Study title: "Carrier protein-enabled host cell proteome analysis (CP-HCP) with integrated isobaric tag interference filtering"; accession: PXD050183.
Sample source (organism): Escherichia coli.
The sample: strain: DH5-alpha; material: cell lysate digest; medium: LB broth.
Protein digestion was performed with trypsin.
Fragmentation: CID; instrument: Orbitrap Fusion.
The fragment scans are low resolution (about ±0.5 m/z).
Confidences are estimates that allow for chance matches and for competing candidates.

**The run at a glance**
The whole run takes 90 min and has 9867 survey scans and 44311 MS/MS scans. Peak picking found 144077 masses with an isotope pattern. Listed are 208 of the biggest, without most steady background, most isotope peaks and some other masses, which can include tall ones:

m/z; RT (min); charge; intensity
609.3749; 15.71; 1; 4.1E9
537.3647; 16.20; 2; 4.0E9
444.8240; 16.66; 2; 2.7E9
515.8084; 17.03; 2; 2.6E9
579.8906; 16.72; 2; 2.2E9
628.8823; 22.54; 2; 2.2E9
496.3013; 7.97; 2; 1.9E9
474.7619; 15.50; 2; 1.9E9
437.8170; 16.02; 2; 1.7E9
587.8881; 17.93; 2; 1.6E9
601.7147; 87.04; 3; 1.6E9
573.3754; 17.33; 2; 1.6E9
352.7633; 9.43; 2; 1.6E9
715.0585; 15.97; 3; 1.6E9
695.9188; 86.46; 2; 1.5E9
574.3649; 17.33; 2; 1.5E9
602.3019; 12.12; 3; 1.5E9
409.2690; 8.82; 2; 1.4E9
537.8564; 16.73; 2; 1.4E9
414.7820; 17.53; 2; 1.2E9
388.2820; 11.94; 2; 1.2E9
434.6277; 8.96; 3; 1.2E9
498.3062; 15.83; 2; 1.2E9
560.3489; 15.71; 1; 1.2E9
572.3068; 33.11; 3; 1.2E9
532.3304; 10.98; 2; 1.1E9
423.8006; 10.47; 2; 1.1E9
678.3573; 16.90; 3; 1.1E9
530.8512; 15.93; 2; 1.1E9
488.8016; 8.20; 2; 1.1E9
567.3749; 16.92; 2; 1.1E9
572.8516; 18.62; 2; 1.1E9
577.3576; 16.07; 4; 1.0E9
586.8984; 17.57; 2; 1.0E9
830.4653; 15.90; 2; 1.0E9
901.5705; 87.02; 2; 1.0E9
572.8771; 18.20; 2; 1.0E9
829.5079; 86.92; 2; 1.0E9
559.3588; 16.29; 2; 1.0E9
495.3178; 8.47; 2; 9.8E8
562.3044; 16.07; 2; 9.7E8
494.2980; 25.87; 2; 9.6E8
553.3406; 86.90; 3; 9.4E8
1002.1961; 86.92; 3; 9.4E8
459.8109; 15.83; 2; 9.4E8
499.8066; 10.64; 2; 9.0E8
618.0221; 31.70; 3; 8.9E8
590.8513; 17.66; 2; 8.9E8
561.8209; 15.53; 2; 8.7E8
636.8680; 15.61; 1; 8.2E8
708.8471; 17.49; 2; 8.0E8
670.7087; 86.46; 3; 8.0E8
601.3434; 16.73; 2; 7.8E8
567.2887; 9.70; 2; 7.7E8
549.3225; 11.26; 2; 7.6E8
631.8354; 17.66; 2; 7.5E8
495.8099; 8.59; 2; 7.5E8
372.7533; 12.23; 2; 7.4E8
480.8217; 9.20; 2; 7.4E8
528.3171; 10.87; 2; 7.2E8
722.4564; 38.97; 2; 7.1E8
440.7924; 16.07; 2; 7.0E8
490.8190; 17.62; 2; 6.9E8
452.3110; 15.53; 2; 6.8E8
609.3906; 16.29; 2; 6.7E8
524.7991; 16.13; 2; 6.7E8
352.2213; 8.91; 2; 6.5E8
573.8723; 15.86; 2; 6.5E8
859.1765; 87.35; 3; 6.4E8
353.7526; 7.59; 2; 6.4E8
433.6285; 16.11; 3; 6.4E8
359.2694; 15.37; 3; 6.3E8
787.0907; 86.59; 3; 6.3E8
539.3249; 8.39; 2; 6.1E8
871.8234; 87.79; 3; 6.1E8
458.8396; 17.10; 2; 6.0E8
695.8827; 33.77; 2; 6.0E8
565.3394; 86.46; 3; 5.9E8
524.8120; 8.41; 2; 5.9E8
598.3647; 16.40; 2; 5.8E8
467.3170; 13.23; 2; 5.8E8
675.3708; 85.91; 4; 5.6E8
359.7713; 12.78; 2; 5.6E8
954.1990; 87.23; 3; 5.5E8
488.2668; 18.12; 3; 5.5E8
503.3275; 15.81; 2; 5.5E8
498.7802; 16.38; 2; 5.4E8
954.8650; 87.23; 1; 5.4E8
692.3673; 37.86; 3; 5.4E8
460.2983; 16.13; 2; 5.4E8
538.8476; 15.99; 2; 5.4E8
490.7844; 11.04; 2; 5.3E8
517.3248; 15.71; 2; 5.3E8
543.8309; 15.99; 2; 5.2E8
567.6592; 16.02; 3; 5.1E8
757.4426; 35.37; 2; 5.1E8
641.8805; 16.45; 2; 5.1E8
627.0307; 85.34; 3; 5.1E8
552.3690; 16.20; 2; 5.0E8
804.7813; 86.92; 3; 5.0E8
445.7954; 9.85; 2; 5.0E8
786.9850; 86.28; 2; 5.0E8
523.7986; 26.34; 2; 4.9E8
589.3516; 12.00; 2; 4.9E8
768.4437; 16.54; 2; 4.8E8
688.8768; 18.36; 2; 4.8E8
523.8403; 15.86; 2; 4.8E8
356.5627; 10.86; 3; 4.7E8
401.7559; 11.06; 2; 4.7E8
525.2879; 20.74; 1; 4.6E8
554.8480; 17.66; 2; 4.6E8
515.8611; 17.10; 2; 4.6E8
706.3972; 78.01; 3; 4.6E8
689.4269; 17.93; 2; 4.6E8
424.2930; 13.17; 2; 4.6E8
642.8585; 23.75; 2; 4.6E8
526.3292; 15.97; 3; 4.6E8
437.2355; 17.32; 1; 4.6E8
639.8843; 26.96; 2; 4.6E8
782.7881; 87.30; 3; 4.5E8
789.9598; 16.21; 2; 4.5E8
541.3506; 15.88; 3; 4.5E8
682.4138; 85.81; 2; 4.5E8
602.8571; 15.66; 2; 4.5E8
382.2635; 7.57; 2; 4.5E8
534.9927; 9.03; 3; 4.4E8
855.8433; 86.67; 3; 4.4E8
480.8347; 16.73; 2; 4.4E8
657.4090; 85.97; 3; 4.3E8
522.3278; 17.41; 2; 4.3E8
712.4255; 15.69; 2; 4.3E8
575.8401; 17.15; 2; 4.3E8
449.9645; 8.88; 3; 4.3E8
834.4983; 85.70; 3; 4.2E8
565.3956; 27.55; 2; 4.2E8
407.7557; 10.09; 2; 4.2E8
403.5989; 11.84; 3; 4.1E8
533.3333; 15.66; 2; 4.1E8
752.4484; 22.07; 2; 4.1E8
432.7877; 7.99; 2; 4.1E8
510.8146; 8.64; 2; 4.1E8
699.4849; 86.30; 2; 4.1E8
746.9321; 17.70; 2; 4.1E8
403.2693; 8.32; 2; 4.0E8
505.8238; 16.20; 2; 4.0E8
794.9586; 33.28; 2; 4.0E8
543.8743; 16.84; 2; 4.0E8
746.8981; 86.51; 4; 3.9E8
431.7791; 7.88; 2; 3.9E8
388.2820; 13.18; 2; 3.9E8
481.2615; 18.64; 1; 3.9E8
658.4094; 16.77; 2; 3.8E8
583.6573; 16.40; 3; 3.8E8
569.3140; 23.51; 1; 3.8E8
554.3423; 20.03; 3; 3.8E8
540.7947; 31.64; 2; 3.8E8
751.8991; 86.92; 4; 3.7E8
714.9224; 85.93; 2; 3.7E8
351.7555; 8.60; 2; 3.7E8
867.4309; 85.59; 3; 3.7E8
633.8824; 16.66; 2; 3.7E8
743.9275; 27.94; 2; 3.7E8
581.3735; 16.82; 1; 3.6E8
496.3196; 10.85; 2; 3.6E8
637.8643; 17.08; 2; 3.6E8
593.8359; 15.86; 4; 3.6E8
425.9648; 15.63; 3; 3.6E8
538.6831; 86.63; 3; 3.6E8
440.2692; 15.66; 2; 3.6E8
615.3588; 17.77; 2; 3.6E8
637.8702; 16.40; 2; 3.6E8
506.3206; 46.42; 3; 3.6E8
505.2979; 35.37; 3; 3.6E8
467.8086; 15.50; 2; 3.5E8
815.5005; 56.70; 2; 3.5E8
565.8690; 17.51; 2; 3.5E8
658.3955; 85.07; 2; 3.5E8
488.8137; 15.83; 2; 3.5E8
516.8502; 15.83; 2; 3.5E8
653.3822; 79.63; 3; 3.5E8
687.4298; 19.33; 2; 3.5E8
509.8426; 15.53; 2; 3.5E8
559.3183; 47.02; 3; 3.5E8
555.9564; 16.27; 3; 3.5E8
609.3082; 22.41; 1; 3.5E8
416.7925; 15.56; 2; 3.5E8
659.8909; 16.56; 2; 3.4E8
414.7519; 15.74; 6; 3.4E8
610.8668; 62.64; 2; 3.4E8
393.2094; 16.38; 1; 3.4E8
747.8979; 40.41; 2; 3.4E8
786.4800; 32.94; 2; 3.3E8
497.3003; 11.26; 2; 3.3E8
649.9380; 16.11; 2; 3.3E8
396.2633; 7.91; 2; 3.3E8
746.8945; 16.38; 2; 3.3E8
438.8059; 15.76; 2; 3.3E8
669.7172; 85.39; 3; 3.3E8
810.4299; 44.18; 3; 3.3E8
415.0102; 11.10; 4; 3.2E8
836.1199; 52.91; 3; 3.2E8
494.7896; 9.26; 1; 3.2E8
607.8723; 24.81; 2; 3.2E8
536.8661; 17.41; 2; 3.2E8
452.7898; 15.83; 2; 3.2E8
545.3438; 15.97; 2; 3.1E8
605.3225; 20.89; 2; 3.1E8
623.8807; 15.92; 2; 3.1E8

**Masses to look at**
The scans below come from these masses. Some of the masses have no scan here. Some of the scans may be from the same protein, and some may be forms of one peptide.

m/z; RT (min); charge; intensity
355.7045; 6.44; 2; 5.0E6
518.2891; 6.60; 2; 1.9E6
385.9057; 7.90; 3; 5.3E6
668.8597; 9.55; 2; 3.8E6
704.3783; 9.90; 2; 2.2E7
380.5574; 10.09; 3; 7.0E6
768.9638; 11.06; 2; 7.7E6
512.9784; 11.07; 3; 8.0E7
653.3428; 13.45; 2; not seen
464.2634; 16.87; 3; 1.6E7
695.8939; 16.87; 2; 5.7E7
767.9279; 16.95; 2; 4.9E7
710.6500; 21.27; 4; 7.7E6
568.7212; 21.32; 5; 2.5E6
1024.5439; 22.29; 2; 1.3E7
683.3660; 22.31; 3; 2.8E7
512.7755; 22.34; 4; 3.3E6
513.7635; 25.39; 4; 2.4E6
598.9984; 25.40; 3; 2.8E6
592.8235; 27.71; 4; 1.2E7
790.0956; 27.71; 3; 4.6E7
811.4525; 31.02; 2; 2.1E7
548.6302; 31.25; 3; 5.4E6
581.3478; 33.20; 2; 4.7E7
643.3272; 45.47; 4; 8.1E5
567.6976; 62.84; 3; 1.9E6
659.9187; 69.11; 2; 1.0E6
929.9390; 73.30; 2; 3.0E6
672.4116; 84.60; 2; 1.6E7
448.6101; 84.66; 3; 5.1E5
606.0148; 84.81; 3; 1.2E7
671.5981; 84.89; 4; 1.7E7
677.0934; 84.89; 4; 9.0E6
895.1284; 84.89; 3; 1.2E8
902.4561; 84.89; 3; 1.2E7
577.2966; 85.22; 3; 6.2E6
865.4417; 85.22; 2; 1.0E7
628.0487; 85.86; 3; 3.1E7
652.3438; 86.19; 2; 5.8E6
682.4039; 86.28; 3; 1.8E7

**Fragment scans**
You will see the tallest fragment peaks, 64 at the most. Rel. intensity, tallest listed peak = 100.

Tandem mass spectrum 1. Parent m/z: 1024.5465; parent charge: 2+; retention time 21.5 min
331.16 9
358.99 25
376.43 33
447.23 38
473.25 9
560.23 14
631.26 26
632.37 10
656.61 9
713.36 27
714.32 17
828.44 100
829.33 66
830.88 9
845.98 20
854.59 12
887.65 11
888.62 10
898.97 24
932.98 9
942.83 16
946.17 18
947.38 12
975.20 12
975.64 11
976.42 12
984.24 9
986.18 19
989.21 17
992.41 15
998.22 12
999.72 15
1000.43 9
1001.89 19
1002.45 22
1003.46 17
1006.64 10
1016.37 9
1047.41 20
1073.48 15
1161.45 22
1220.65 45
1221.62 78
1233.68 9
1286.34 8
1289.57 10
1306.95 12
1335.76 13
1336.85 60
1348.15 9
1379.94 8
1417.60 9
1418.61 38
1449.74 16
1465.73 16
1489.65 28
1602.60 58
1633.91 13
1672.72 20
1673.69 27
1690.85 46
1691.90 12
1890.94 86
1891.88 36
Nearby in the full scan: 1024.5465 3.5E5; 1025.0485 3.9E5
Matched peaks: y(1) 376.43, y(2) 447.23, y(3) 560.23, y(4) 631.26, y(7) 1002.45, y(8) 1073.48, y(9) 1220.65, y(10) 1335.76, b(1) 358.99, b(5) 713.36, b(6) 828.44, b(7) 975.20, b(11) 1417.60, b(14) 1672.72, a(1) 331.16, y(4) 13C 632.37, b(6) 13C 829.33, y(7) 13C 1003.46
Rank 1: (tmt)-EGPAEDFANQEAIAK(tmt)
Est. probability: 99%
Could also be: none found
From: Chaperone protein HtpG (htpG, P0A6Z5)

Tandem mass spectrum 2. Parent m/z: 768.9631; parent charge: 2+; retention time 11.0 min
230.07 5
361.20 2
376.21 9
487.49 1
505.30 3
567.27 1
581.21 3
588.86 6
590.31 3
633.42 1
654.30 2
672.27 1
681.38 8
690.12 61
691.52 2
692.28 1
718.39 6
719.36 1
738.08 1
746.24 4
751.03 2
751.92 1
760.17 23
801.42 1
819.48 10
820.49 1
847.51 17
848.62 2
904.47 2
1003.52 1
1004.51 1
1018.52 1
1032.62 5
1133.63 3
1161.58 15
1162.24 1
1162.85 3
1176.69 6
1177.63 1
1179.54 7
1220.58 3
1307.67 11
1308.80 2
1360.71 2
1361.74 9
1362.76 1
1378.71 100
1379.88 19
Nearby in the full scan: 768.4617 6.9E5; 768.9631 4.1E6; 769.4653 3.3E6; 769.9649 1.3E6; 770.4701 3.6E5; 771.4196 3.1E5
Matched peaks: y(1) 376.21, y(2) 505.30, y(6) 1176.69, y(6)^2 588.86, b(1) 361.20, b(2) 718.39, b(3) 847.51, b(4) 904.47, b(5) 1032.62, b(6) 1161.58, b(6)^2 581.21, y(5)-H2O 801.42, a(6) 1133.63, y(5) or a(3) 819.48, parent-H2O^2 760.17, b(2) 13C 719.36, b(3) 13C 848.62, y(6) 13C 1177.63
Rank 1: (tmt)-MK(tmt)EGQEK(tmt)
Est. probability: 99%
Could also be: none found
From: Chaperone protein HtpG (htpG, P0A6Z5)

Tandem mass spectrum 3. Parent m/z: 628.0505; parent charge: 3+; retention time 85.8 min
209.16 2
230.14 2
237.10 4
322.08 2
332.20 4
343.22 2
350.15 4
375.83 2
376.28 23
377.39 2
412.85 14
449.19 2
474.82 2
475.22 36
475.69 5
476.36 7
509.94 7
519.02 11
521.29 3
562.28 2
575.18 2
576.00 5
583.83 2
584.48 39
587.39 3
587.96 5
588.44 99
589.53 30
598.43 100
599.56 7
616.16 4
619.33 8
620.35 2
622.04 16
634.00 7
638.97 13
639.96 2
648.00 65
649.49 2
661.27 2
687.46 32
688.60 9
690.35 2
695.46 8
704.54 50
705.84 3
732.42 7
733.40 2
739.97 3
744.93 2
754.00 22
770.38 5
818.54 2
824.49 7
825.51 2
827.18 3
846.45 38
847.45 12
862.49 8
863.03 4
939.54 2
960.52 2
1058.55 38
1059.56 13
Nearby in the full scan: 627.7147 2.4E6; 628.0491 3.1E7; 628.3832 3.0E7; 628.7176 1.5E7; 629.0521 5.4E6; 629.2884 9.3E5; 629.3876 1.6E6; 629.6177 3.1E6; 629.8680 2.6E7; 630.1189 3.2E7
Matched peaks: y(1) 376.28, y(2) 475.22, y(3) 588.44, y(4) 687.46, y(5) 824.49, y(5)^2 412.85, y(6) 939.54, y(7)^2 519.02, y(8)^2 576.00, y(11)^2 770.38, b(1) 343.22, b(3) 619.33, b(4) 732.42, b(5) 846.45, b(7) 1058.55, b(8)^2 598.43, b(9)^2 648.00, b(10)^2 704.54, b(11)^2 754.00, b(9)-H2O^2 638.97, b(10)-H2O^2 695.46, b(11)-H2O^2 744.93, parent-H2O^3 622.04, y(1) 13C 377.39, y(3) 13C 589.53, b(3) 13C 620.35, y(4) 13C 688.60, b(4) 13C 733.40, y(5) 13C 825.51, b(5) 13C 847.45, b(7) 13C 1059.56
Rank 1: (tmt)-IFELNPDHVLVK(tmt)
Est. probability: 99%
Could also be: none found
From: Chaperone protein HtpG (htpG, P0A6Z5)

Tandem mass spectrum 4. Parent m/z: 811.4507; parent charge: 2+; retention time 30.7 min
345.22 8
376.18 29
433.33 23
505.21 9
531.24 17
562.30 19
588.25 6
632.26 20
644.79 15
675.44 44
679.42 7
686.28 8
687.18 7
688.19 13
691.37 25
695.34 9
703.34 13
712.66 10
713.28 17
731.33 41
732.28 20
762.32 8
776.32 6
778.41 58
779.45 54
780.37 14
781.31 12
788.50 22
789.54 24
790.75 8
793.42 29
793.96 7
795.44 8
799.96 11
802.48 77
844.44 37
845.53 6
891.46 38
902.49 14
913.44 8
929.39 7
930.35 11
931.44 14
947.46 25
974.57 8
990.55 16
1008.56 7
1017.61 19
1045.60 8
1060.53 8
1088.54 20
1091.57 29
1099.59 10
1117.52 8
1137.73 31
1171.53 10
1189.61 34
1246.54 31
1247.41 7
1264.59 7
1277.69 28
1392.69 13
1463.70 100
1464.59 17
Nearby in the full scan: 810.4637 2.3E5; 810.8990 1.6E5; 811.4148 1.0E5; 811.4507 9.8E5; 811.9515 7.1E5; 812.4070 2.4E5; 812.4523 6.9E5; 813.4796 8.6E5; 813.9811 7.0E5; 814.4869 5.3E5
Matched peaks: y(1) 376.18, y(2) 505.21, y(3) 691.37, y(4) 778.41, y(5) 891.46, y(6) 990.55, y(7) 1091.57, y(9) 1277.69, b(1) 345.22, b(3) 531.24, b(4) 632.26, b(5) 731.33, b(6) 844.44, b(7) 931.44, b(8) 1117.52, b(9) 1246.54, b(5)-H2O 713.28, b(7)-H2O 913.44, b(8)-H2O 1099.59, a(5) 703.34, parent-H2O^2 802.48, b(5) 13C 732.28, b(6) 13C 845.53, b(9) 13C 1247.41
Rank 1: (tmt)-DGETVISWEK(tmt)
Est. probability: 99%
Could also be: none found
From: Chaperone protein HtpG (htpG, P0A6Z5)

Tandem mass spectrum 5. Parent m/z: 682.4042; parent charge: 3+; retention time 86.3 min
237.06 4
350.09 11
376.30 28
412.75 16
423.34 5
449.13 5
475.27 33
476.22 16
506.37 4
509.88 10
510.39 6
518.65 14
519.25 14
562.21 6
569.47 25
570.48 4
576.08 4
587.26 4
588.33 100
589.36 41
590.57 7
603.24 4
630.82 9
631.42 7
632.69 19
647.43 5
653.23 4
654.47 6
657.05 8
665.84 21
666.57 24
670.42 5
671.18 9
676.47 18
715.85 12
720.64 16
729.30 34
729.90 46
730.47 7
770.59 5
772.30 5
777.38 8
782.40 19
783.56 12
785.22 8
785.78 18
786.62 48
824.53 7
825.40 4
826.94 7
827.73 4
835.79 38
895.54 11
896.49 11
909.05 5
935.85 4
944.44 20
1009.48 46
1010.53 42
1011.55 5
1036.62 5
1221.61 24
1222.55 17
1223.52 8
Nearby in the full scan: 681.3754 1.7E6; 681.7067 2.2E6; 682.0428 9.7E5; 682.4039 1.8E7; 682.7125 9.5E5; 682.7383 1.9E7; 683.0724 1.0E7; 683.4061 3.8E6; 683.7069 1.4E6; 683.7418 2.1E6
Against scan 3, this peptide measures about 163.06 Da heavier. Recurring here: scan 3's y(1), y(2), y(3), y(5), y(5)^2, y(7)^2, y(8)^2 and y(11)^2. Shifted by that mass: scan 3's b(1) to 506.37 (b(2) here), b(3) to 782.40 (b(4) here), b(4) to 895.54 (b(5) here), b(5) to 1009.48 (b(6) here), b(7) to 1221.61 (b(8) here).
Matched peaks: y(1) 376.30, y(2) 475.27, y(3) 588.33, y(5) 824.53, y(5)^2 412.75, y(7) 1036.62, y(7)^2 519.25, y(8)^2 576.08, y(9)^2 632.69, y(11)^2 770.59, b(2) 506.37, b(3) 653.23, b(4) 782.40, b(5) 895.54, b(6) 1009.48, b(8) 1221.61, b(10)^2 729.30, b(11)^2 785.78, b(12)^2 835.79, y(4)-NH3 670.42, y(7)-H2O^2 509.88, b(11)-NH3^2 or b(11)-H2O^2 777.38, parent-H2O^3 676.47, y(3) 13C 589.36, b(4) 13C 783.56, y(5) 13C 825.40, b(8) 13C 1222.55
Rank 1: (tmt)-YIFELNPDHVLVK(tmt)
Est. probability: 99%
Could also be: none found
From: Chaperone protein HtpG (htpG, P0A6Z5)

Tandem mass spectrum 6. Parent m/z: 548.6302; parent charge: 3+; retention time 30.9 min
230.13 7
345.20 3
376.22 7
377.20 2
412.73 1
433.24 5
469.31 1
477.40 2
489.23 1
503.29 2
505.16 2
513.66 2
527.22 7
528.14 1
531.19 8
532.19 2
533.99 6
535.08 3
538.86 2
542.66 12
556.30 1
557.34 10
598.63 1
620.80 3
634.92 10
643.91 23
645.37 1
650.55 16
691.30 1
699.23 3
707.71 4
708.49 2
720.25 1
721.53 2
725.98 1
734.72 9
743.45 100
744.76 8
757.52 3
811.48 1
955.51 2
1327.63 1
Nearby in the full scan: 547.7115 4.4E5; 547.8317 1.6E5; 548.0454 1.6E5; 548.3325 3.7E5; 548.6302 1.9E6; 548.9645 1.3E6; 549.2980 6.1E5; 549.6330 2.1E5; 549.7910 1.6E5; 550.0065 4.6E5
Matched peaks: no assignments
Rank 1: no confident match

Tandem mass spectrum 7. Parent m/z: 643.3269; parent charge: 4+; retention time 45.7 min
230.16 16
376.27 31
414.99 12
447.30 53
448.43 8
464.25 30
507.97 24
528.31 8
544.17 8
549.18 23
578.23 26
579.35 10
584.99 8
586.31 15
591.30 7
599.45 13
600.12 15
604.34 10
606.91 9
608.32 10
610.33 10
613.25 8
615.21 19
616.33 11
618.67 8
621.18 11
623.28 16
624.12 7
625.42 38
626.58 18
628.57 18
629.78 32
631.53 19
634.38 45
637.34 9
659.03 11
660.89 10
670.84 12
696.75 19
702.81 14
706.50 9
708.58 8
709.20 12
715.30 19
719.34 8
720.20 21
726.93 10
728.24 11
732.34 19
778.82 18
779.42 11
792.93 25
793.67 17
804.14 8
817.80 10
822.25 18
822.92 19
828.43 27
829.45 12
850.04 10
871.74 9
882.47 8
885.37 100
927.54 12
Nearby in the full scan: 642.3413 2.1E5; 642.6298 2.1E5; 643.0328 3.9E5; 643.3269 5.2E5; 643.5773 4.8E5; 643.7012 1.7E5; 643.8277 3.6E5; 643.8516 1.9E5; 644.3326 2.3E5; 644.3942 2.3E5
Matched peaks: y(1) 376.27, y(2) 447.30, y(3) 578.23, y(4) 706.50, y(10)^2 670.84, y(11)^2 728.24, y(12)^2 778.82, y(13)^2 822.25, b(5) 715.30, b(6) 828.43, b(7) 927.54, b(15)^2 882.47, y(11)-H2O^2 719.34, b(10)-H2O^2 606.91, y(2) 13C 448.43, y(3) 13C 579.35, b(6) 13C 829.45
Rank 1: (tmt)-TDTPAIVSTDADEMSTQMAK(tmt)
Est. probability: 99%
Could also be: none found
From: Chaperone protein HtpG (htpG, P0A6Z5)

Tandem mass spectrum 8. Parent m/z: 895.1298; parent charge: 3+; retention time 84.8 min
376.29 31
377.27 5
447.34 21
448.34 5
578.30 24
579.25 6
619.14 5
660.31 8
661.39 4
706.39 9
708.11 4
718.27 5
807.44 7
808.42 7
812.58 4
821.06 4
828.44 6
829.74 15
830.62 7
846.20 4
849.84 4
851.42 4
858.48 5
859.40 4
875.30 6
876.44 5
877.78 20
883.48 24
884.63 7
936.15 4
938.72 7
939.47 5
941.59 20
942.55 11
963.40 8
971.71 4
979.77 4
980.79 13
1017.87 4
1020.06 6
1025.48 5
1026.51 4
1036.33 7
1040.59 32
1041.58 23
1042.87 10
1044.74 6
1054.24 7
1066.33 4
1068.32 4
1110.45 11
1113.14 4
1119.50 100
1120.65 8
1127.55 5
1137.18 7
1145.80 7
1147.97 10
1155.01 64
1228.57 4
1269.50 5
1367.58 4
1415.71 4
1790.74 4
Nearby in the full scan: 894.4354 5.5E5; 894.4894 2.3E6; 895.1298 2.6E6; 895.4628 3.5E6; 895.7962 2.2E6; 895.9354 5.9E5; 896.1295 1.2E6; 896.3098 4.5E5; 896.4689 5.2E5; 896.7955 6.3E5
Compared with scan 7, this peptide measures about 113.09 Da heavier. Shared peaks include scan 7's y(1), y(2), y(3) and y(4). Moved by the same mass: scan 7's b(5) to 828.44 (b(6) here), b(6) to 941.59 (b(7) here), b(7) to 1040.59 (b(8) here).
Matched peaks: y(1) 376.29, y(2) 447.34, y(3) 578.30, y(4) 706.39, y(5) 807.44, y(7) 1025.48, y(9) 1269.50, b(4) 660.31, b(6) 828.44, b(7) 941.59, b(8) 1040.59, b(9) 1127.55, b(10) 1228.57, b(12)^2 708.11, b(14)^2 829.74, b(19)^2 1119.50, b(20)^2 1155.01, b(14)-H2O^2 821.06, b(17)-H2O^2 980.79, b(19)-H2O^2 or b(19)-NH3^2 1110.45, y(1) 13C 377.27, y(2) 13C 448.34, y(3) 13C 579.25, b(4) 13C 661.39, b(7) 13C 942.55, y(7) 13C 1026.51, b(8) 13C 1041.58
Rank 1: (tmt)-LTDTPAIVSTDADEMSTQMAK(tmt)
Est. probability: 99%
Could also be: none found
From: Chaperone protein HtpG (htpG, P0A6Z5)

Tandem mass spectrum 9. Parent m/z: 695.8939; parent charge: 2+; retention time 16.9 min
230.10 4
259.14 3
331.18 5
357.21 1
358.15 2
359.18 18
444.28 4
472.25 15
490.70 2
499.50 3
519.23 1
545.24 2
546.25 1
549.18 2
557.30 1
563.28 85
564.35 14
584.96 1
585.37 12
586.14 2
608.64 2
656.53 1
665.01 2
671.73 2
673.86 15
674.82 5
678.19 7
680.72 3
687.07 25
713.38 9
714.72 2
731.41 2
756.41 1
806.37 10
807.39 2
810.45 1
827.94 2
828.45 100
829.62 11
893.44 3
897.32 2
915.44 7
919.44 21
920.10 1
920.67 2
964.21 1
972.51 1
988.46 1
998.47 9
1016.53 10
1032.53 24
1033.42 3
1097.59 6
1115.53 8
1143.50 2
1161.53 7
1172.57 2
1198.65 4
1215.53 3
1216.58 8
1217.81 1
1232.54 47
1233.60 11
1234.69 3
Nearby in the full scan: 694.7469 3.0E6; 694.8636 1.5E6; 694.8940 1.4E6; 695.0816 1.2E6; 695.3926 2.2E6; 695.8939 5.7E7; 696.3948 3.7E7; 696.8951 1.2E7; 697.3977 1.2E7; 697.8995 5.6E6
Matched peaks: y(5) 563.28, y(6) 678.19, y(7) 806.37, y(8) 919.44, y(9) 1032.53, b(1) 359.18, b(2) 472.25, b(3) 585.37, b(4) 713.38, b(5) 828.45, b(6) 915.44, b(7) 1016.53, b(8) 1115.53, b(9) 1216.58, y(2)-NH3 259.14, y(3)-NH3 358.15, y(5)-H2O 545.24, b(5)-H2O 810.45, b(6)-H2O 897.32, b(7)-H2O 998.47, b(8)-H2O 1097.59, b(9)-H2O 1198.65, a(1) 331.18, a(2) 444.28, parent-H2O^2 687.07, y(5) 13C 564.35, y(7) 13C 807.39, b(5) 13C 829.62, y(9) 13C 1033.42
Rank 1: (tmt)-EILQDSTVTR
Est. probability: 99%
Could also be: none found
From: Chaperone protein HtpG (htpG, P0A6Z5)

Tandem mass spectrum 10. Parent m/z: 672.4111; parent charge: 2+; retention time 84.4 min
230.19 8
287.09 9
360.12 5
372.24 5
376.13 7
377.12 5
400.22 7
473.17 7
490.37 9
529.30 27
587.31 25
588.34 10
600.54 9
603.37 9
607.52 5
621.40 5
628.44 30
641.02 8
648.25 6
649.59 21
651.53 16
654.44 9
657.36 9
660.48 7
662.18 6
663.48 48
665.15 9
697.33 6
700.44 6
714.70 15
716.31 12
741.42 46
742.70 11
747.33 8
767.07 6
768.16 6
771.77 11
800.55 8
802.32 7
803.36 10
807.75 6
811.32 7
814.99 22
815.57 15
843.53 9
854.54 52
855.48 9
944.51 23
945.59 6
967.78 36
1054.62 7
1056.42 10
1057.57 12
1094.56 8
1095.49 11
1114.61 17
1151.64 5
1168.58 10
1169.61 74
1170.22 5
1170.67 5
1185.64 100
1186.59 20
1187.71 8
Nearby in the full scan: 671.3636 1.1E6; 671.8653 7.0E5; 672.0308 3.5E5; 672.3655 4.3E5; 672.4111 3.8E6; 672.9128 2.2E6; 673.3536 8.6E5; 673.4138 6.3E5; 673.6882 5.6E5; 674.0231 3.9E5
Matched peaks: y(3) 377.12, y(4) 490.37, y(5) 603.37, y(6) 716.31, y(7) 815.57, y(8) 944.51, y(9) 1057.57, b(1) 287.09, b(2) 400.22, b(3) 529.30, b(4) 628.44, b(5) 741.42, b(6) 854.54, b(7) 967.78, b(8) 1054.62, b(9) 1169.61, y(3)-NH3 360.12, y(4)-NH3 473.17, b(9)-H2O 1151.64, a(2) 372.24, parent-H2O^2 663.48, b(6) 13C 855.48, y(8) 13C 945.59
Rank 1: (tmt)-GIEVLLLSDR
Est. probability: 99%
Could also be: none found
From: Chaperone protein HtpG (htpG, P0A6Z5)

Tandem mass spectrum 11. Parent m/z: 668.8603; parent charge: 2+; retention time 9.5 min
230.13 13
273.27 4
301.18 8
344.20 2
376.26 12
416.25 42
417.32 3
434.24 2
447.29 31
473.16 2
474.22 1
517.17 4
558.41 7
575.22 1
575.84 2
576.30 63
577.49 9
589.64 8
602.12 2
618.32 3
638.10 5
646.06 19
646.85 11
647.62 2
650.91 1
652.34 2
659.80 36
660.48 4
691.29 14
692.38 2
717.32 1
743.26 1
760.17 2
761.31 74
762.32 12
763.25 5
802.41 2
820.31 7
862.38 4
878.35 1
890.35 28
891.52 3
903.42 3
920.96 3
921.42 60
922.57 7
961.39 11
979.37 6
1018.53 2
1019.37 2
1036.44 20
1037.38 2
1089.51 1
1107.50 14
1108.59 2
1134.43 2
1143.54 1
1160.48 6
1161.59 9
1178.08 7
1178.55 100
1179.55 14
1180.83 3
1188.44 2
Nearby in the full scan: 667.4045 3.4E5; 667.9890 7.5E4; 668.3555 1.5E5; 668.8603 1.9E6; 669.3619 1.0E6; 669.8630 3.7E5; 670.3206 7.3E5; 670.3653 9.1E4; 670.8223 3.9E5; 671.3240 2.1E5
Matched peaks: y(1) 376.26, y(2) 447.29, y(3) 576.30, y(4) 691.29, y(5) 820.31, y(6) 921.42, y(7) 1036.44, b(1) 301.18, b(2) 416.25, b(3) 517.17, b(5) 761.31, b(6) 890.35, b(7) 961.39, y(3)-H2O 558.41, y(6)-H2O 903.42, b(5)-H2O 743.26, a(1) 273.27, a(4) 618.32, a(6) 862.38, parent-H2O^2 659.80, b(2) 13C 417.32, y(3) 13C 577.49, y(4) 13C 692.38, b(5) 13C 762.32, b(6) 13C 891.52, y(6) 13C 922.57, y(7) 13C 1037.38
Rank 1: (tmt)-ADTEDEAK(tmt)
Est. probability: 99%
Could also be: none found
From: Chaperone protein HtpG (htpG, P0A6Z5)

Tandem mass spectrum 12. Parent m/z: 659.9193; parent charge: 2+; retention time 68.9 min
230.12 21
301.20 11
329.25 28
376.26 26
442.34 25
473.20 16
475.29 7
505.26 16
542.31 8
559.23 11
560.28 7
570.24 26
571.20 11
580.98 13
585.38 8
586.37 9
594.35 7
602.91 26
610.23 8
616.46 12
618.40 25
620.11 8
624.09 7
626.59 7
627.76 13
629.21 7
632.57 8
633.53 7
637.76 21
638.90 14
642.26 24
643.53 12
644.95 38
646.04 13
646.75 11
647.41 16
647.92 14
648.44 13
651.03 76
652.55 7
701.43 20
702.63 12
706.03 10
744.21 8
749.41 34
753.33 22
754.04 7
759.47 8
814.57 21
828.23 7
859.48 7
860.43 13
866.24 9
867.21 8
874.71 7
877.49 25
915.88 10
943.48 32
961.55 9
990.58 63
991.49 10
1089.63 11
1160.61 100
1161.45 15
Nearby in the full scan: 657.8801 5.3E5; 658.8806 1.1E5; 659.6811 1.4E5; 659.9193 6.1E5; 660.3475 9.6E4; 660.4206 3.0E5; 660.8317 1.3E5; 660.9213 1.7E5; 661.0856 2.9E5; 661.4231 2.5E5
Matched peaks: y(1) 376.26, y(2) 505.26, y(3) 618.40, y(4) 749.41, y(5) 877.49, y(6) 990.58, b(1) 329.25, b(2) 442.34, b(3) 570.24, b(4) 701.43, b(5) 814.57, b(6) 943.48, y(5)-H2O 859.48, y(5)-NH3 860.43, a(1) 301.20, a(3) 542.31, parent-H2O^2 651.03, b(3) 13C 571.20, b(4) 13C 702.63, y(6) 13C 991.49
Rank 1: (tmt)-VLQMLEK(tmt)
Est. probability: 99%
Could also be: none found
From: Chaperone protein HtpG (htpG, P0A6Z5)

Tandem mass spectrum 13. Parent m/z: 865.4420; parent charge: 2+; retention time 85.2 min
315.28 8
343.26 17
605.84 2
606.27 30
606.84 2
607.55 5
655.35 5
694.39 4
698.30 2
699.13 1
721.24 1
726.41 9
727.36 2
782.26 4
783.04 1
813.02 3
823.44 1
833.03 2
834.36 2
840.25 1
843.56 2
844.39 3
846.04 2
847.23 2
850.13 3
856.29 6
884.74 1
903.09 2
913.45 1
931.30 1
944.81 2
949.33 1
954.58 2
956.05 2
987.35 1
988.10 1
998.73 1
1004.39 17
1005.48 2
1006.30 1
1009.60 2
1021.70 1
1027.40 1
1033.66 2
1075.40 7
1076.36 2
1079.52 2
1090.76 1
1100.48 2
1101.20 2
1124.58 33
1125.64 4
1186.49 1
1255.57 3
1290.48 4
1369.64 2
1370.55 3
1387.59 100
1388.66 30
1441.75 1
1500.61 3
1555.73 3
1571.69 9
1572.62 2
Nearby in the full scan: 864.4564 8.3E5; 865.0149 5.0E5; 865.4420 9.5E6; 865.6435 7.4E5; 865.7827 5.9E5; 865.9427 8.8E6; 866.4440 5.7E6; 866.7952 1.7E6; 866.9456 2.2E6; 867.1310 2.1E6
Matched peaks: y(4) 606.27, y(5) 721.24, y(7) 1004.39, y(8) 1075.40, y(10) 1290.48, y(11) 1387.59, y(11)^2 694.39, b(1) 343.26, b(4) 655.35, b(5) 726.41, b(6) 823.44, b(8) 1124.58, b(9) 1255.57, b(11) 1555.73, y(11)-NH3 1370.55, a(1) 315.28, parent-H2O^2 856.29, b(5) 13C 727.36, y(7) 13C 1005.48, y(8) 13C 1076.36, b(8) 13C 1125.64, y(11) 13C 1388.66
Rank 1: (tmt)-IPSQAPWDMWNR
Est. probability: 99%
Could also be: none found
From: Chaperone protein HtpG (htpG, P0A6Z5)

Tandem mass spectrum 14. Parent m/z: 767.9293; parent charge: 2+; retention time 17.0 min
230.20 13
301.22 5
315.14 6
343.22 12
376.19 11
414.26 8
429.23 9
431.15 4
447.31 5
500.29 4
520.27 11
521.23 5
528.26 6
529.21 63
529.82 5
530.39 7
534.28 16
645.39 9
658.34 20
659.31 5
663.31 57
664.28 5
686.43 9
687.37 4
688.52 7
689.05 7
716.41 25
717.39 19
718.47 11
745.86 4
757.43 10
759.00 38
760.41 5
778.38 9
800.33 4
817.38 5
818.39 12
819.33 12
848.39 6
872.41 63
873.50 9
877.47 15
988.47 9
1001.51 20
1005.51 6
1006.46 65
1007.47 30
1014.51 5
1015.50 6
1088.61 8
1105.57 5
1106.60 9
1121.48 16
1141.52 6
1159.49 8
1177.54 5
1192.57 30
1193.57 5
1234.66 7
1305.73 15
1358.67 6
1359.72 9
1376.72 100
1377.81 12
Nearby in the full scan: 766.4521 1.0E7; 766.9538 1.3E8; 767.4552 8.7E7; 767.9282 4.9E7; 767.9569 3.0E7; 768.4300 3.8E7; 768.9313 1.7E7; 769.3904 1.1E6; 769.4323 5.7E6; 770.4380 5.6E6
Matched peaks: y(1) 376.19, y(2) 447.31, y(3) 534.28, y(4) 663.31, y(5) 778.38, y(6) 877.47, y(7) 1006.46, y(8) 1121.48, y(9) 1192.57, b(1) 343.22, b(2) 414.26, b(3) 529.21, b(4) 658.34, b(5) 757.43, b(6) 872.41, b(7) 1001.51, b(8) 1088.61, b(9) 1159.49, y(2)-H2O 429.23, y(4)-H2O 645.39, y(5)-H2O 760.41, y(7)-H2O 988.47, b(9)-H2O 1141.52, a(1) 315.14, parent-H2O^2 759.00, b(4) 13C 659.31, y(4) 13C 664.28, b(6) 13C 873.50, y(7) 13C 1007.47, y(9) 13C 1193.57
Rank 1: (tmt)-LADEVDESAK(tmt)
Est. probability: 99%
Could also be: none found
From: Chaperone protein HtpG (htpG, P0A6Z5)

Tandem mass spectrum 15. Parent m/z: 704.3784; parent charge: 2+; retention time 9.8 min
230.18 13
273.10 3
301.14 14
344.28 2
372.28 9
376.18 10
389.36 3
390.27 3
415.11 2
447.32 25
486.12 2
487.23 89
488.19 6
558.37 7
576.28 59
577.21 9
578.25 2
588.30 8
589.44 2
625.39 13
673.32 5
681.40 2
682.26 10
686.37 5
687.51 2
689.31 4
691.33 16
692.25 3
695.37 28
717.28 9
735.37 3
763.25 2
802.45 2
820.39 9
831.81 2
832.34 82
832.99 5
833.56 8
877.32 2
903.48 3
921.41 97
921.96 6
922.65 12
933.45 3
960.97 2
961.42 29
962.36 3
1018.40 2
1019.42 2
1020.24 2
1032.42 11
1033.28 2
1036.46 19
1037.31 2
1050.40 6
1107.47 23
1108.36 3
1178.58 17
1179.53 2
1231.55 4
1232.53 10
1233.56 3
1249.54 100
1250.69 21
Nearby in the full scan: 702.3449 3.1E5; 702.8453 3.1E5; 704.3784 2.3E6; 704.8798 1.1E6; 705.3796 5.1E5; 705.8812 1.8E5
Compared with scan 11, the neutral mass is about 71.04 Da heavier. Shared peaks include that scan's b(1), y(1), y(2), y(3), y(4), y(5), y(6) and y(7). Shifted by that mass: scan 11's b(2) to 487.23 (b(3) here), b(3) to 588.30 (b(4) here), b(5) to 832.34 (b(6) here), b(6) to 961.42 (b(7) here), b(7) to 1032.42 (b(8) here).
Matched peaks: y(1) 376.18, y(2) 447.32, y(3) 576.28, y(4) 691.33, y(5) 820.39, y(6) 921.41, y(7) 1036.46, y(8) 1107.47, b(1) 301.14, b(2) 372.28, b(3) 487.23, b(4) 588.30, b(5) 717.28, b(6) 832.34, b(7) 961.42, b(8) 1032.42, y(3)-H2O 558.37, y(4)-H2O 673.32, y(5)-H2O 802.45, y(6)-H2O 903.48, y(7)-H2O 1018.40, a(1) 273.10, a(2) 344.28, a(5) 689.31, a(7) 933.45, parent-H2O^2 695.37, b(3) 13C 488.19, y(3) 13C 577.21, b(4) 13C 589.44, y(4) 13C 692.25, b(7) 13C 962.36, b(8) 13C 1033.28, y(7) 13C 1037.31, y(8) 13C 1108.36
Rank 1: (tmt)-AADTEDEAK(tmt)
Est. probability: 99%
Could also be: none found
From: Chaperone protein HtpG (htpG, P0A6Z5)

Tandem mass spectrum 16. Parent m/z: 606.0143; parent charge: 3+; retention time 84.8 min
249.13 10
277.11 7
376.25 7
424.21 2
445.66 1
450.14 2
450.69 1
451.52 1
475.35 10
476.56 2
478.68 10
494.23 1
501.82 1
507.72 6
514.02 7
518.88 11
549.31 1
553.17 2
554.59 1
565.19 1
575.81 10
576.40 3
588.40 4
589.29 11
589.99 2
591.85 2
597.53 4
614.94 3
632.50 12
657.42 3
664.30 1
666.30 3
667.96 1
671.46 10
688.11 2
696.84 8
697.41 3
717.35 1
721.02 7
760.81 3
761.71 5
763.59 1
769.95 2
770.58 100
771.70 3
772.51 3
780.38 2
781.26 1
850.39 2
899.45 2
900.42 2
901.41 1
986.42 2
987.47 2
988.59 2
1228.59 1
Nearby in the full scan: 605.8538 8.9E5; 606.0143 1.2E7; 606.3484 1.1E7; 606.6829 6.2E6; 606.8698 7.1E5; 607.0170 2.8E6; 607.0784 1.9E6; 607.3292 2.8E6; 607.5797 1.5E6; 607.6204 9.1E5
Against scan 5, this peptide measures about 229.17 Da lighter. Recurring here: scan 5's y(1), y(2), y(3), y(7)^2, y(8)^2, y(9)^2 and y(11)^2. Moved by the same mass, divided by the ion's charge: scan 5's b(2) to 277.11, b(4) to 553.17, b(5) to 666.30, b(6) to 780.38, b(10)^2 to 614.94.
Matched peaks: y(1) 376.25, y(2) 475.35, y(3) 588.40, y(7)^2 518.88, y(8)^2 575.81, y(9)^2 632.50, y(10)^2 696.84, y(11)^2 770.58, y(11)^3 514.02, b(2) 277.11, b(4) 553.17, b(5) 666.30, b(6) 780.38, b(10) 1228.59, b(10)^2 614.94, b(11)^2 671.46, b(12)^2 721.02, a(2) 249.13, b(6) 13C 781.26
Rank 1: YIFELNPDHVLVK(tmt)
Est. probability: 99%
Could also be: none found
From: Chaperone protein HtpG (htpG, P0A6Z5)

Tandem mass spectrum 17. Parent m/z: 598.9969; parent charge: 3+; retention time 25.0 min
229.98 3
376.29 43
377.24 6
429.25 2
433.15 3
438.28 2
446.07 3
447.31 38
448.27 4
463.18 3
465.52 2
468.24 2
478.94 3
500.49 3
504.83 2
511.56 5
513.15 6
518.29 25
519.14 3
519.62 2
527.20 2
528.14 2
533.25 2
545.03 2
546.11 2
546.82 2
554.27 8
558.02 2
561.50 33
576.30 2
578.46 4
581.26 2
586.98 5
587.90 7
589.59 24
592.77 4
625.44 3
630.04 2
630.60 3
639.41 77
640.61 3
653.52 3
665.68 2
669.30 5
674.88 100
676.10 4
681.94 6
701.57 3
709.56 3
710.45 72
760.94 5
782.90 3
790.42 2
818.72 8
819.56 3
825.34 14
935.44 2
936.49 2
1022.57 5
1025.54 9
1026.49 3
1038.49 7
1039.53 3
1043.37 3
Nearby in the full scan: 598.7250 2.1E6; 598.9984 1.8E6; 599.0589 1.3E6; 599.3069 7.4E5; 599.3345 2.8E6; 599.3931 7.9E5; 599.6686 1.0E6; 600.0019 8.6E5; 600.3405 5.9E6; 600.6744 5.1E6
Matched peaks: y(1) 376.29, y(2) 447.31, y(3) 518.29, y(4) 589.59, y(8) 1025.54, b(3) 669.30, b(9)^2 639.41, b(10)^2 674.88, b(11)^2 710.45, y(2)-H2O 429.25, y(1) 13C 377.24, y(2) 13C 448.27, y(3) 13C 519.14, y(8) 13C 1026.49
Rank 1: (tmt)-YYITADSYAAAK(tmt)
Est. probability: 99%
Could also be: none found
From: Chaperone protein HtpG (htpG, P0A6Z5)

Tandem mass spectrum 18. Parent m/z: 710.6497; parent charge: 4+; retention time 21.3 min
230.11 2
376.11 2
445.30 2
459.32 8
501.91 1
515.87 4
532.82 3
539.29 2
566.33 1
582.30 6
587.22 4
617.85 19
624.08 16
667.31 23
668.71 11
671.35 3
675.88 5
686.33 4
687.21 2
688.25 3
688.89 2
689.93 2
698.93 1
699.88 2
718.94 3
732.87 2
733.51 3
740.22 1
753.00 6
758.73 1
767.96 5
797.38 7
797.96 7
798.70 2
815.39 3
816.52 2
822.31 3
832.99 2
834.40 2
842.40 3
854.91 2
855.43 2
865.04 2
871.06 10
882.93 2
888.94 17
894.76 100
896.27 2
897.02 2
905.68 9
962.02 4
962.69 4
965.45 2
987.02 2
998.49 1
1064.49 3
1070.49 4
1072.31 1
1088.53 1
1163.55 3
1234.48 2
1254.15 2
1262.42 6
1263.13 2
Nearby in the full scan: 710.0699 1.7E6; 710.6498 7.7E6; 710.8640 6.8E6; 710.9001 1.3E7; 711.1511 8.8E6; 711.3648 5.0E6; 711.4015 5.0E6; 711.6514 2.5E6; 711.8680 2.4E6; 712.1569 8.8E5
Matched peaks: y(2) 539.29, y(3) 686.33, y(4) 815.39, y(6)^2 668.71, y(7)^2 732.87, y(10)^2 905.68, y(11)^2 962.02, b(4)^2 459.32, b(5)^2 515.87, b(7)^2 624.08, b(9)^2 753.00
Rank 1: (tmt)-NK(tmt)SEITDEEYK(tmt)EFYK(tmt)
Est. probability: 99%
Could also be: none found
From: Chaperone protein HtpG (htpG, P0A6Z5)

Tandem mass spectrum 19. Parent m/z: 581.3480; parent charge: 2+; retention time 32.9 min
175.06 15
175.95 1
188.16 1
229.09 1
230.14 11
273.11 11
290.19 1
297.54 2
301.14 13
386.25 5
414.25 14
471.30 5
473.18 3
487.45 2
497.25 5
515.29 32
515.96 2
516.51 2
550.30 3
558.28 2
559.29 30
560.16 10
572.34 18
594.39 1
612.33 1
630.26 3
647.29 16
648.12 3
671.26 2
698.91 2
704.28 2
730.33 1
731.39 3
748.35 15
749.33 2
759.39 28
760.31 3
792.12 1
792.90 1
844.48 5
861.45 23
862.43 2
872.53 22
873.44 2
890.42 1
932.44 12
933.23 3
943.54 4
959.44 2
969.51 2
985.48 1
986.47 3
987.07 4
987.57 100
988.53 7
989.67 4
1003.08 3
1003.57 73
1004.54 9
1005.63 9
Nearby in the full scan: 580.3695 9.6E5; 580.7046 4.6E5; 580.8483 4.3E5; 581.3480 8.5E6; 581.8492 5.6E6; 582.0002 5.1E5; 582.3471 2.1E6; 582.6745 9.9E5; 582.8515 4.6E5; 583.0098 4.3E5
Matched peaks: y(1) 175.06, y(4) 550.30, y(5) 647.29, y(6) 748.35, y(7) 861.45, b(1) 301.14, b(2) 414.25, b(3) 515.29, b(4) 612.33, b(5) 759.39, b(6) 872.53, b(7) 987.57, y(5)-NH3 630.26, b(3)-H2O 497.25, b(7)-H2O 969.51, a(7) 959.44, y(2)-NH3 or a(1) 273.11, parent-H2O^2 572.34, y(5) 13C 648.12, y(6) 13C 749.33, b(5) 13C 760.31, y(7) 13C 862.43, b(6) 13C 873.44, b(7) 13C 988.53
Rank 1: (tmt)-ALTPFIDR
Est. probability: 99%
Could also be: none found
From: Chaperone protein HtpG (htpG, P0A6Z5)

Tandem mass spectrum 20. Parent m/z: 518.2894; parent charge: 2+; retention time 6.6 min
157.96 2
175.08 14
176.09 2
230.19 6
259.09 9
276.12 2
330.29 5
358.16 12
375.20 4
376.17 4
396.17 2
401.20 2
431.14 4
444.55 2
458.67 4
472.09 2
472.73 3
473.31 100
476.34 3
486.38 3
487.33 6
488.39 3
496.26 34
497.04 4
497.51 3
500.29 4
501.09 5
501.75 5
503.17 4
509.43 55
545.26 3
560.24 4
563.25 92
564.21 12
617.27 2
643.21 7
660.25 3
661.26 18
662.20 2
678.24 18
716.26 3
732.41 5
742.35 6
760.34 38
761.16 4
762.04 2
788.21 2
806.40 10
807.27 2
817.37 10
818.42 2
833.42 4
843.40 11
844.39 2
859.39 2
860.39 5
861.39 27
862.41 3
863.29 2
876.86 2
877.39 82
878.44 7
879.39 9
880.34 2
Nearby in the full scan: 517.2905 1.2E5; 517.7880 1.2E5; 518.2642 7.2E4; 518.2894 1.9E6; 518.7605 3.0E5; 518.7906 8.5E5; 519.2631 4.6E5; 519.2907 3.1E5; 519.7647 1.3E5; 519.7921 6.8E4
Relative to scan 9, this peptide measures about 355.21 Da lighter. Shared peaks include scan 9's y(5) and y(6). Moved by the same mass: that scan's b(4) to 358.16 (b(1) here), b(5) to 473.31 (b(2) here), b(6) to 560.24 (b(3) here), b(7) to 661.26 (b(4) here), b(8) to 760.34 (b(5) here).
Matched peaks: y(1) 175.08, y(2) 276.12, y(3) 375.20, y(4) 476.34, y(5) 563.25, y(6) 678.24, b(1) 358.16, b(2) 473.31, b(3) 560.24, b(4) 661.26, b(5) 760.34, b(6) 861.39, y(1)-NH3 157.96, y(2)-NH3 259.09, y(5)-H2O 545.26, y(6)-H2O 660.25, b(4)-H2O 643.21, b(5)-H2O 742.35, b(6)-H2O 843.40, a(1) 330.29, a(6) 833.42, parent-H2O^2 509.43, y(5) 13C 564.21, b(4) 13C 662.20, b(5) 13C 761.16, b(6) 13C 862.41
Rank 1: (tmt)-QDSTVTR
Est. probability: 99%
Could also be: none found
From: Chaperone protein HtpG (htpG, P0A6Z5)

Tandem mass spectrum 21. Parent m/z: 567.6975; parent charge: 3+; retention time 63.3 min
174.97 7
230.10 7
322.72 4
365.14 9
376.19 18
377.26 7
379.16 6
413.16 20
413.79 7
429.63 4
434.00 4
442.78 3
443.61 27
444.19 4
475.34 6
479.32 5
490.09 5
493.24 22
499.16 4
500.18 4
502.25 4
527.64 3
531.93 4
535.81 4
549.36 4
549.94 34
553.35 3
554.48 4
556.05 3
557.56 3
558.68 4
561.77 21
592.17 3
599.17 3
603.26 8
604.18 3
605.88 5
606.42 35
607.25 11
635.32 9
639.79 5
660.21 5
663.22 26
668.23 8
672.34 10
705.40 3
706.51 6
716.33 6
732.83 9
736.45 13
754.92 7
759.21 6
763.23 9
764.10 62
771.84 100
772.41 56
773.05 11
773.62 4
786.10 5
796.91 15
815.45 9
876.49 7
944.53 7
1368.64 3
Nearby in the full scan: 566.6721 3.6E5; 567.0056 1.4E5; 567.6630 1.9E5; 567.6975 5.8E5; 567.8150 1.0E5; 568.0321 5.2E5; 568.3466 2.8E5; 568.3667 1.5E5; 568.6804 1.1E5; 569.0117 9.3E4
Compared with scan 10, the neutral mass is about 357.26 Da heavier. The peaks in common include scan 10's y(4), y(5), y(6), y(7) and y(8).
Matched peaks: y(1) 174.97, y(4) 490.09, y(5) 603.26, y(6) 716.33, y(7) 815.45, y(8) 944.53, b(2)^2 322.72, b(4)^2 443.61, b(5)^2 493.24, b(6)^2 549.94, b(7)^2 606.42, b(8)^2 663.22, b(9)^2 706.51, b(10)^2 764.10, parent-H2O^3 561.77, y(5) 13C 604.18
Rank 1: (tmt)-K(tmt)GIEVLLLSDR
Est. probability: 99%
Could also be: none found
From: Chaperone protein HtpG (htpG, P0A6Z5)

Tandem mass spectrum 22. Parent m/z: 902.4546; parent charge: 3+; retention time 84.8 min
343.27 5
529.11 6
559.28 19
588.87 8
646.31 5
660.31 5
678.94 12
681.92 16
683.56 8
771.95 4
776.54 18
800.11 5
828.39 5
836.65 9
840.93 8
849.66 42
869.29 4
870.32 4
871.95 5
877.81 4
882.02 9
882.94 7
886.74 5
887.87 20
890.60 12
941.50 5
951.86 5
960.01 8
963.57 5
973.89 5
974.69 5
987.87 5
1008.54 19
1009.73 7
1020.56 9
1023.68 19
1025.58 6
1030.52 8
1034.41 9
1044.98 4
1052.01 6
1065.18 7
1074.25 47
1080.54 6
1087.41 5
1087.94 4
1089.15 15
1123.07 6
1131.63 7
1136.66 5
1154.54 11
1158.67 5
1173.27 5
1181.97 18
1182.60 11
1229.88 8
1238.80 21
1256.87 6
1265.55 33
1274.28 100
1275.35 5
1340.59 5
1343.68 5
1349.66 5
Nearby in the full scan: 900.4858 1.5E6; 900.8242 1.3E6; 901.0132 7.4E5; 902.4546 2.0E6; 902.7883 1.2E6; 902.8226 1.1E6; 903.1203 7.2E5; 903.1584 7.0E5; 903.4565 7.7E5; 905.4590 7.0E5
Relative to scan 8, the neutral mass is about 21.97 Da heavier. Shared peaks include scan 8's b(4), b(6), b(7) and y(7). Shifted by that mass, divided by the ion's charge: that scan's b(14)^2 to 840.93.
Matched peaks: y(7) 1025.58, y(8) 1154.54, y(9)^2 646.31, y(10)^2 681.92, y(17)^2 1023.68, y(18)^2 1074.25, y(19)^2 1131.63, y(20)^2 1181.97, b(1) 343.27, b(3) 559.28, b(4) 660.31, b(6) 828.39, b(7) 941.50, b(11) 1343.68, b(13)^2 776.54, b(14)^2 840.93, y(7)-NH3 1008.54, y(8)-H2O 1136.66, y(7)-NH3 13C 1009.73
Rank 1: (tmt)-LTDTPAIVSTDADEMSTQMAK(tmt) and a sodium ion in place of a proton (+21.982 Da), position not fixed by the fragments
Est. probability: 90%
Could also be: none found
From: Chaperone protein HtpG (htpG, P0A6Z5)

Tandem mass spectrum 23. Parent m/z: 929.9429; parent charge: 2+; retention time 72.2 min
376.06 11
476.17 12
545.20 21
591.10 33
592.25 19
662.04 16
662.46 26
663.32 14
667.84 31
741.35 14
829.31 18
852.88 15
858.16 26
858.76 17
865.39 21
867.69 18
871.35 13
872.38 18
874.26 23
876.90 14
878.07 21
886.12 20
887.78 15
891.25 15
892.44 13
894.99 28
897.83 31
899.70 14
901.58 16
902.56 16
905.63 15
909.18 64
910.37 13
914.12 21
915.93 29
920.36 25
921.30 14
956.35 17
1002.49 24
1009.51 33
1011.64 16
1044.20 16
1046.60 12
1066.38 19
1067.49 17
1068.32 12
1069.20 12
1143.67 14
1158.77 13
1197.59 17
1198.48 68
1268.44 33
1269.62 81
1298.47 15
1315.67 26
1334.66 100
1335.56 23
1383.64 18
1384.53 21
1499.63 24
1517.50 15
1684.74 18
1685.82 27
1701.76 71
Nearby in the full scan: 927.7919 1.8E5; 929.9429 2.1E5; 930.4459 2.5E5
Matched peaks: y(10) 1268.44, y(11) 1383.64, b(2) 476.17, b(3) 591.10, b(7) 1066.38, b(12) 1684.74, b(4) or y(5) 662.04, y(9) or b(8) 1197.59
Rank 1: (tmt)-MDDAEQFMPNYLR
Est. probability: 65%
Could also be: none found
From: Chaperone protein HtpG (htpG, P0A6Z5), if the peptide is right

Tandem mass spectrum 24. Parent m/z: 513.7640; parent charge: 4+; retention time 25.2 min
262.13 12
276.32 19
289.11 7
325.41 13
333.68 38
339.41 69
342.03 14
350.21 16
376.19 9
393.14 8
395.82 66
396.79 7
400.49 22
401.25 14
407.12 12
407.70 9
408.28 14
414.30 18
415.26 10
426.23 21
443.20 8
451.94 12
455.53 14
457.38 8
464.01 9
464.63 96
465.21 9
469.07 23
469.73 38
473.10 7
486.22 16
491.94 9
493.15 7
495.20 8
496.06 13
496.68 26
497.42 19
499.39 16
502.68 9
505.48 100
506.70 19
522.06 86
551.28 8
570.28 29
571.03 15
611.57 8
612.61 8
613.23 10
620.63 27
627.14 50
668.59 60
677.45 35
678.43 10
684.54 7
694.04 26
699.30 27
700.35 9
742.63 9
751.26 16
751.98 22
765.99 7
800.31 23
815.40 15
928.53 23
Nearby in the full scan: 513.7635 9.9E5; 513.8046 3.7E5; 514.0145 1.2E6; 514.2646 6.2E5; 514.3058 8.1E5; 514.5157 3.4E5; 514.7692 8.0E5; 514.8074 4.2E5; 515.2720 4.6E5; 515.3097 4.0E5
Matched peaks: y(2) 289.11, y(3) 426.23, y(5) 699.30, y(6) 800.31, y(7)^2 457.38, y(8)^2 505.48, y(11)^2 694.04, y(12)^2 751.26, b(2) 414.30, b(3) 551.28, b(3)^2 276.32, b(4)^2 333.68, b(6)^2 464.63, b(7)^2 522.06, b(8)^2 570.28, b(9)^2 627.14, b(10)^2 677.45, y(4)-H2O 495.20, b(10)-H2O^2 668.59, y(5) 13C 700.35
Rank 1: (tmt)-IAHDFNDPLTWSHNR
Est. probability: 99%
Could also be: none found
From: Chaperone protein HtpG (htpG, P0A6Z5)

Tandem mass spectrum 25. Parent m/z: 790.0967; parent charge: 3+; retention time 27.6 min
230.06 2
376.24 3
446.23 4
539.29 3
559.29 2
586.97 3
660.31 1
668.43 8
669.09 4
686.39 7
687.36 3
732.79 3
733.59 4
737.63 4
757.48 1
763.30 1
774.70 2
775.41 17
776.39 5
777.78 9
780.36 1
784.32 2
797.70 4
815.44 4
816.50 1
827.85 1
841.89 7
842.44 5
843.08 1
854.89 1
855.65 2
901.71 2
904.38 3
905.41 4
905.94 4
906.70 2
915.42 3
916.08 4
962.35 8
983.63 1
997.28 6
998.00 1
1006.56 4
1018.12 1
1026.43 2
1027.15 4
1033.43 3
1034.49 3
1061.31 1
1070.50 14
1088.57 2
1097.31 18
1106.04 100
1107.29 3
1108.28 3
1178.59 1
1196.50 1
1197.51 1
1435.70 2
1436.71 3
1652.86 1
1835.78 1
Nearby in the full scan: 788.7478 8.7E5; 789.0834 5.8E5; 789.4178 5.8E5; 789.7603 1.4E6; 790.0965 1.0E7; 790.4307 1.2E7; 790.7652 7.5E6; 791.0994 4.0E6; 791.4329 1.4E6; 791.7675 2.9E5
Relative to scan 18, the neutral mass is about 471.30 Da lighter. The peaks in common include that scan's y(2), y(3), y(4), y(7)^2, y(10)^2 and y(11)^2.
Matched peaks: y(1) 376.24, y(2) 539.29, y(3) 686.39, y(4) 815.44, y(5)^2 586.97, y(7)^2 732.79, y(8)^2 797.70, y(10)^2 905.41, y(11)^2 962.35, b(2) 446.23, b(3) 559.29, b(5) 775.41, b(6) 904.38, b(7) 1033.43, b(8) 1196.50, b(9)^2 777.78, b(10)^2 841.89, b(11)^2 915.42, b(12)^2 997.28, y(6)^2 or y(3)-H2O 668.43, y(3) 13C 687.36, b(5) 13C 776.39, y(4) 13C 816.50, b(8) 13C 1197.51
Rank 1: (tmt)-SEITDEEYK(tmt)EFYK(tmt)
Est. probability: 99%
Could also be: none found
From: Chaperone protein HtpG (htpG, P0A6Z5)

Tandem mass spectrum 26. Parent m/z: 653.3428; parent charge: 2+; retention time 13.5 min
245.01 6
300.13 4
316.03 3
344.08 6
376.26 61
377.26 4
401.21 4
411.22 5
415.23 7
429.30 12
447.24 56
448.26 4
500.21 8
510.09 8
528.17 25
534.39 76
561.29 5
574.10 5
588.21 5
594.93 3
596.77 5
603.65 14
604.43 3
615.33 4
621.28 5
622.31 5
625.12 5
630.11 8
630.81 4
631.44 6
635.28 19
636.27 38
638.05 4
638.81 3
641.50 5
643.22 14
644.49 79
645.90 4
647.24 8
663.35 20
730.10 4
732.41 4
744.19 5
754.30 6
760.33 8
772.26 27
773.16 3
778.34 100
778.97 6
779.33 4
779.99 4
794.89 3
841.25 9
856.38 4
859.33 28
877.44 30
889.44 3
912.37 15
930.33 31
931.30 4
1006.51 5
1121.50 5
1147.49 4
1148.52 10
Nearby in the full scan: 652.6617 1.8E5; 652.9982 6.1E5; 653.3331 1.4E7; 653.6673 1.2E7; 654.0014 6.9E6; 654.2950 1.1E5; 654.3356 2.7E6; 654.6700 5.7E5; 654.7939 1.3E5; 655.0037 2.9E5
Compared with scan 14, this peptide measures about 229.17 Da lighter. Recurring here: that scan's y(1), y(2), y(3), y(4), y(5), y(6), y(7) and y(8). Shifted by that mass: scan 14's b(3) to 300.13, b(5) to 528.17, b(6) to 643.22, b(7) to 772.26, b(8) to 859.33.
Matched peaks: y(1) 376.26, y(2) 447.24, y(3) 534.39, y(4) 663.35, y(5) 778.34, y(6) 877.44, y(7) 1006.51, y(8) 1121.50, y(8)^2 561.29, y(9)^2 596.77, b(3) 300.13, b(5) 528.17, b(6) 643.22, b(7) 772.26, b(8) 859.33, b(9) 930.33, y(2)-H2O 429.30, y(5)-H2O 760.33, b(4)-H2O 411.22, b(7)-H2O 754.30, b(8)-H2O 841.25, b(9)-H2O 912.37, a(4) 401.21, a(5) 500.21, parent-H2O^2 644.49, y(1) 13C 377.26, y(2) 13C 448.26, b(7) 13C 773.16, b(9) 13C 931.30
Rank 1: LADEVDESAK(tmt)
Est. probability: 99%
Could also be: none found
From: Chaperone protein HtpG (htpG, P0A6Z5)

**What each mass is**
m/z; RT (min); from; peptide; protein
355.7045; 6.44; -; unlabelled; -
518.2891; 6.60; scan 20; (tmt)-QDSTVTR; htpG
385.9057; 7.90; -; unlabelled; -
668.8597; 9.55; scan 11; (tmt)-ADTEDEAK(tmt); htpG
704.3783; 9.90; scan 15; (tmt)-AADTEDEAK(tmt); htpG
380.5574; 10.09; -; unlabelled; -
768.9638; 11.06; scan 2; (tmt)-MK(tmt)EGQEK(tmt); htpG
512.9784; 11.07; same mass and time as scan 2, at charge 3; (tmt)-MK(tmt)EGQEK(tmt); htpG
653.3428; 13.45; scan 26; LADEVDESAK(tmt); htpG
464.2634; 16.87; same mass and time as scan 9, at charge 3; (tmt)-EILQDSTVTR; htpG
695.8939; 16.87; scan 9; (tmt)-EILQDSTVTR; htpG
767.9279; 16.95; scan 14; (tmt)-LADEVDESAK(tmt); htpG
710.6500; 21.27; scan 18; (tmt)-NK(tmt)SEITDEEYK(tmt)EFYK(tmt); htpG
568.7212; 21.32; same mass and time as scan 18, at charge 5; (tmt)-NK(tmt)SEITDEEYK(tmt)EFYK(tmt); htpG
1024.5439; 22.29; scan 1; (tmt)-EGPAEDFANQEAIAK(tmt); htpG
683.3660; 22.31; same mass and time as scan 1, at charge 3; (tmt)-EGPAEDFANQEAIAK(tmt); htpG
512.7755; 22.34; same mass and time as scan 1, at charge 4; (tmt)-EGPAEDFANQEAIAK(tmt); htpG
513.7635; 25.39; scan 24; (tmt)-IAHDFNDPLTWSHNR; htpG
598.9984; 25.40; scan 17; (tmt)-YYITADSYAAAK(tmt); htpG
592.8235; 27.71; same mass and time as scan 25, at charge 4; (tmt)-SEITDEEYK(tmt)EFYK(tmt); htpG
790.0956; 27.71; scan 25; (tmt)-SEITDEEYK(tmt)EFYK(tmt); htpG
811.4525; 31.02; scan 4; (tmt)-DGETVISWEK(tmt); htpG
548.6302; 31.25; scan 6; unlabelled; -
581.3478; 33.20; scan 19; (tmt)-ALTPFIDR; htpG
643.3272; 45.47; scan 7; (tmt)-TDTPAIVSTDADEMSTQMAK(tmt); htpG
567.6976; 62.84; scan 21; (tmt)-K(tmt)GIEVLLLSDR; htpG
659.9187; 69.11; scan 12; (tmt)-VLQMLEK(tmt); htpG
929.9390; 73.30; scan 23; (tmt)-MDDAEQFMPNYLR (uncertain); htpG, if the peptide is right
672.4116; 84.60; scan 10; (tmt)-GIEVLLLSDR; htpG
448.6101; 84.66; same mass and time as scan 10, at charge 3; (tmt)-GIEVLLLSDR; htpG
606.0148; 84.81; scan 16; YIFELNPDHVLVK(tmt); htpG
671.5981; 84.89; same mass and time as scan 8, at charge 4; (tmt)-LTDTPAIVSTDADEMSTQMAK(tmt); htpG
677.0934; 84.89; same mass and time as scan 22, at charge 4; (tmt)-LTDTPAIVSTDADEMSTQMAK(tmt) plus a sodium ion in place of a proton (+21.982 Da), site not determined; htpG
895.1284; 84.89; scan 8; (tmt)-LTDTPAIVSTDADEMSTQMAK(tmt); htpG
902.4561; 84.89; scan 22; (tmt)-LTDTPAIVSTDADEMSTQMAK(tmt) plus a sodium ion in place of a proton (+21.982 Da), site not determined; htpG
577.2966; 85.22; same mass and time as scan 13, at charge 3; (tmt)-IPSQAPWDMWNR; htpG
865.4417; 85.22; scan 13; (tmt)-IPSQAPWDMWNR; htpG
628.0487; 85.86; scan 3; (tmt)-IFELNPDHVLVK(tmt); htpG
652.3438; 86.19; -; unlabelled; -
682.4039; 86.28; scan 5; (tmt)-YIFELNPDHVLVK(tmt); htpG

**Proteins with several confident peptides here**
- Scans 1, 2, 3, 4, 5, 7, 8, 9, 10, 11, 12, 13, 14, 15, 16, 17, 18, 19, 20, 21, 22, 24, 25 and 26: 21 peptides of Chaperone protein HtpG (htpG, P0A6Z5). These scans cover residues 217-226, 237-251, 253-267, 280-291, 337-346, 356-362, 384-398, 423-429, 431-442, 453-463, 493-502, 507-514, 532-552, 566-578 and 580-588 of its 624 residues. Scan 23 may belong here too.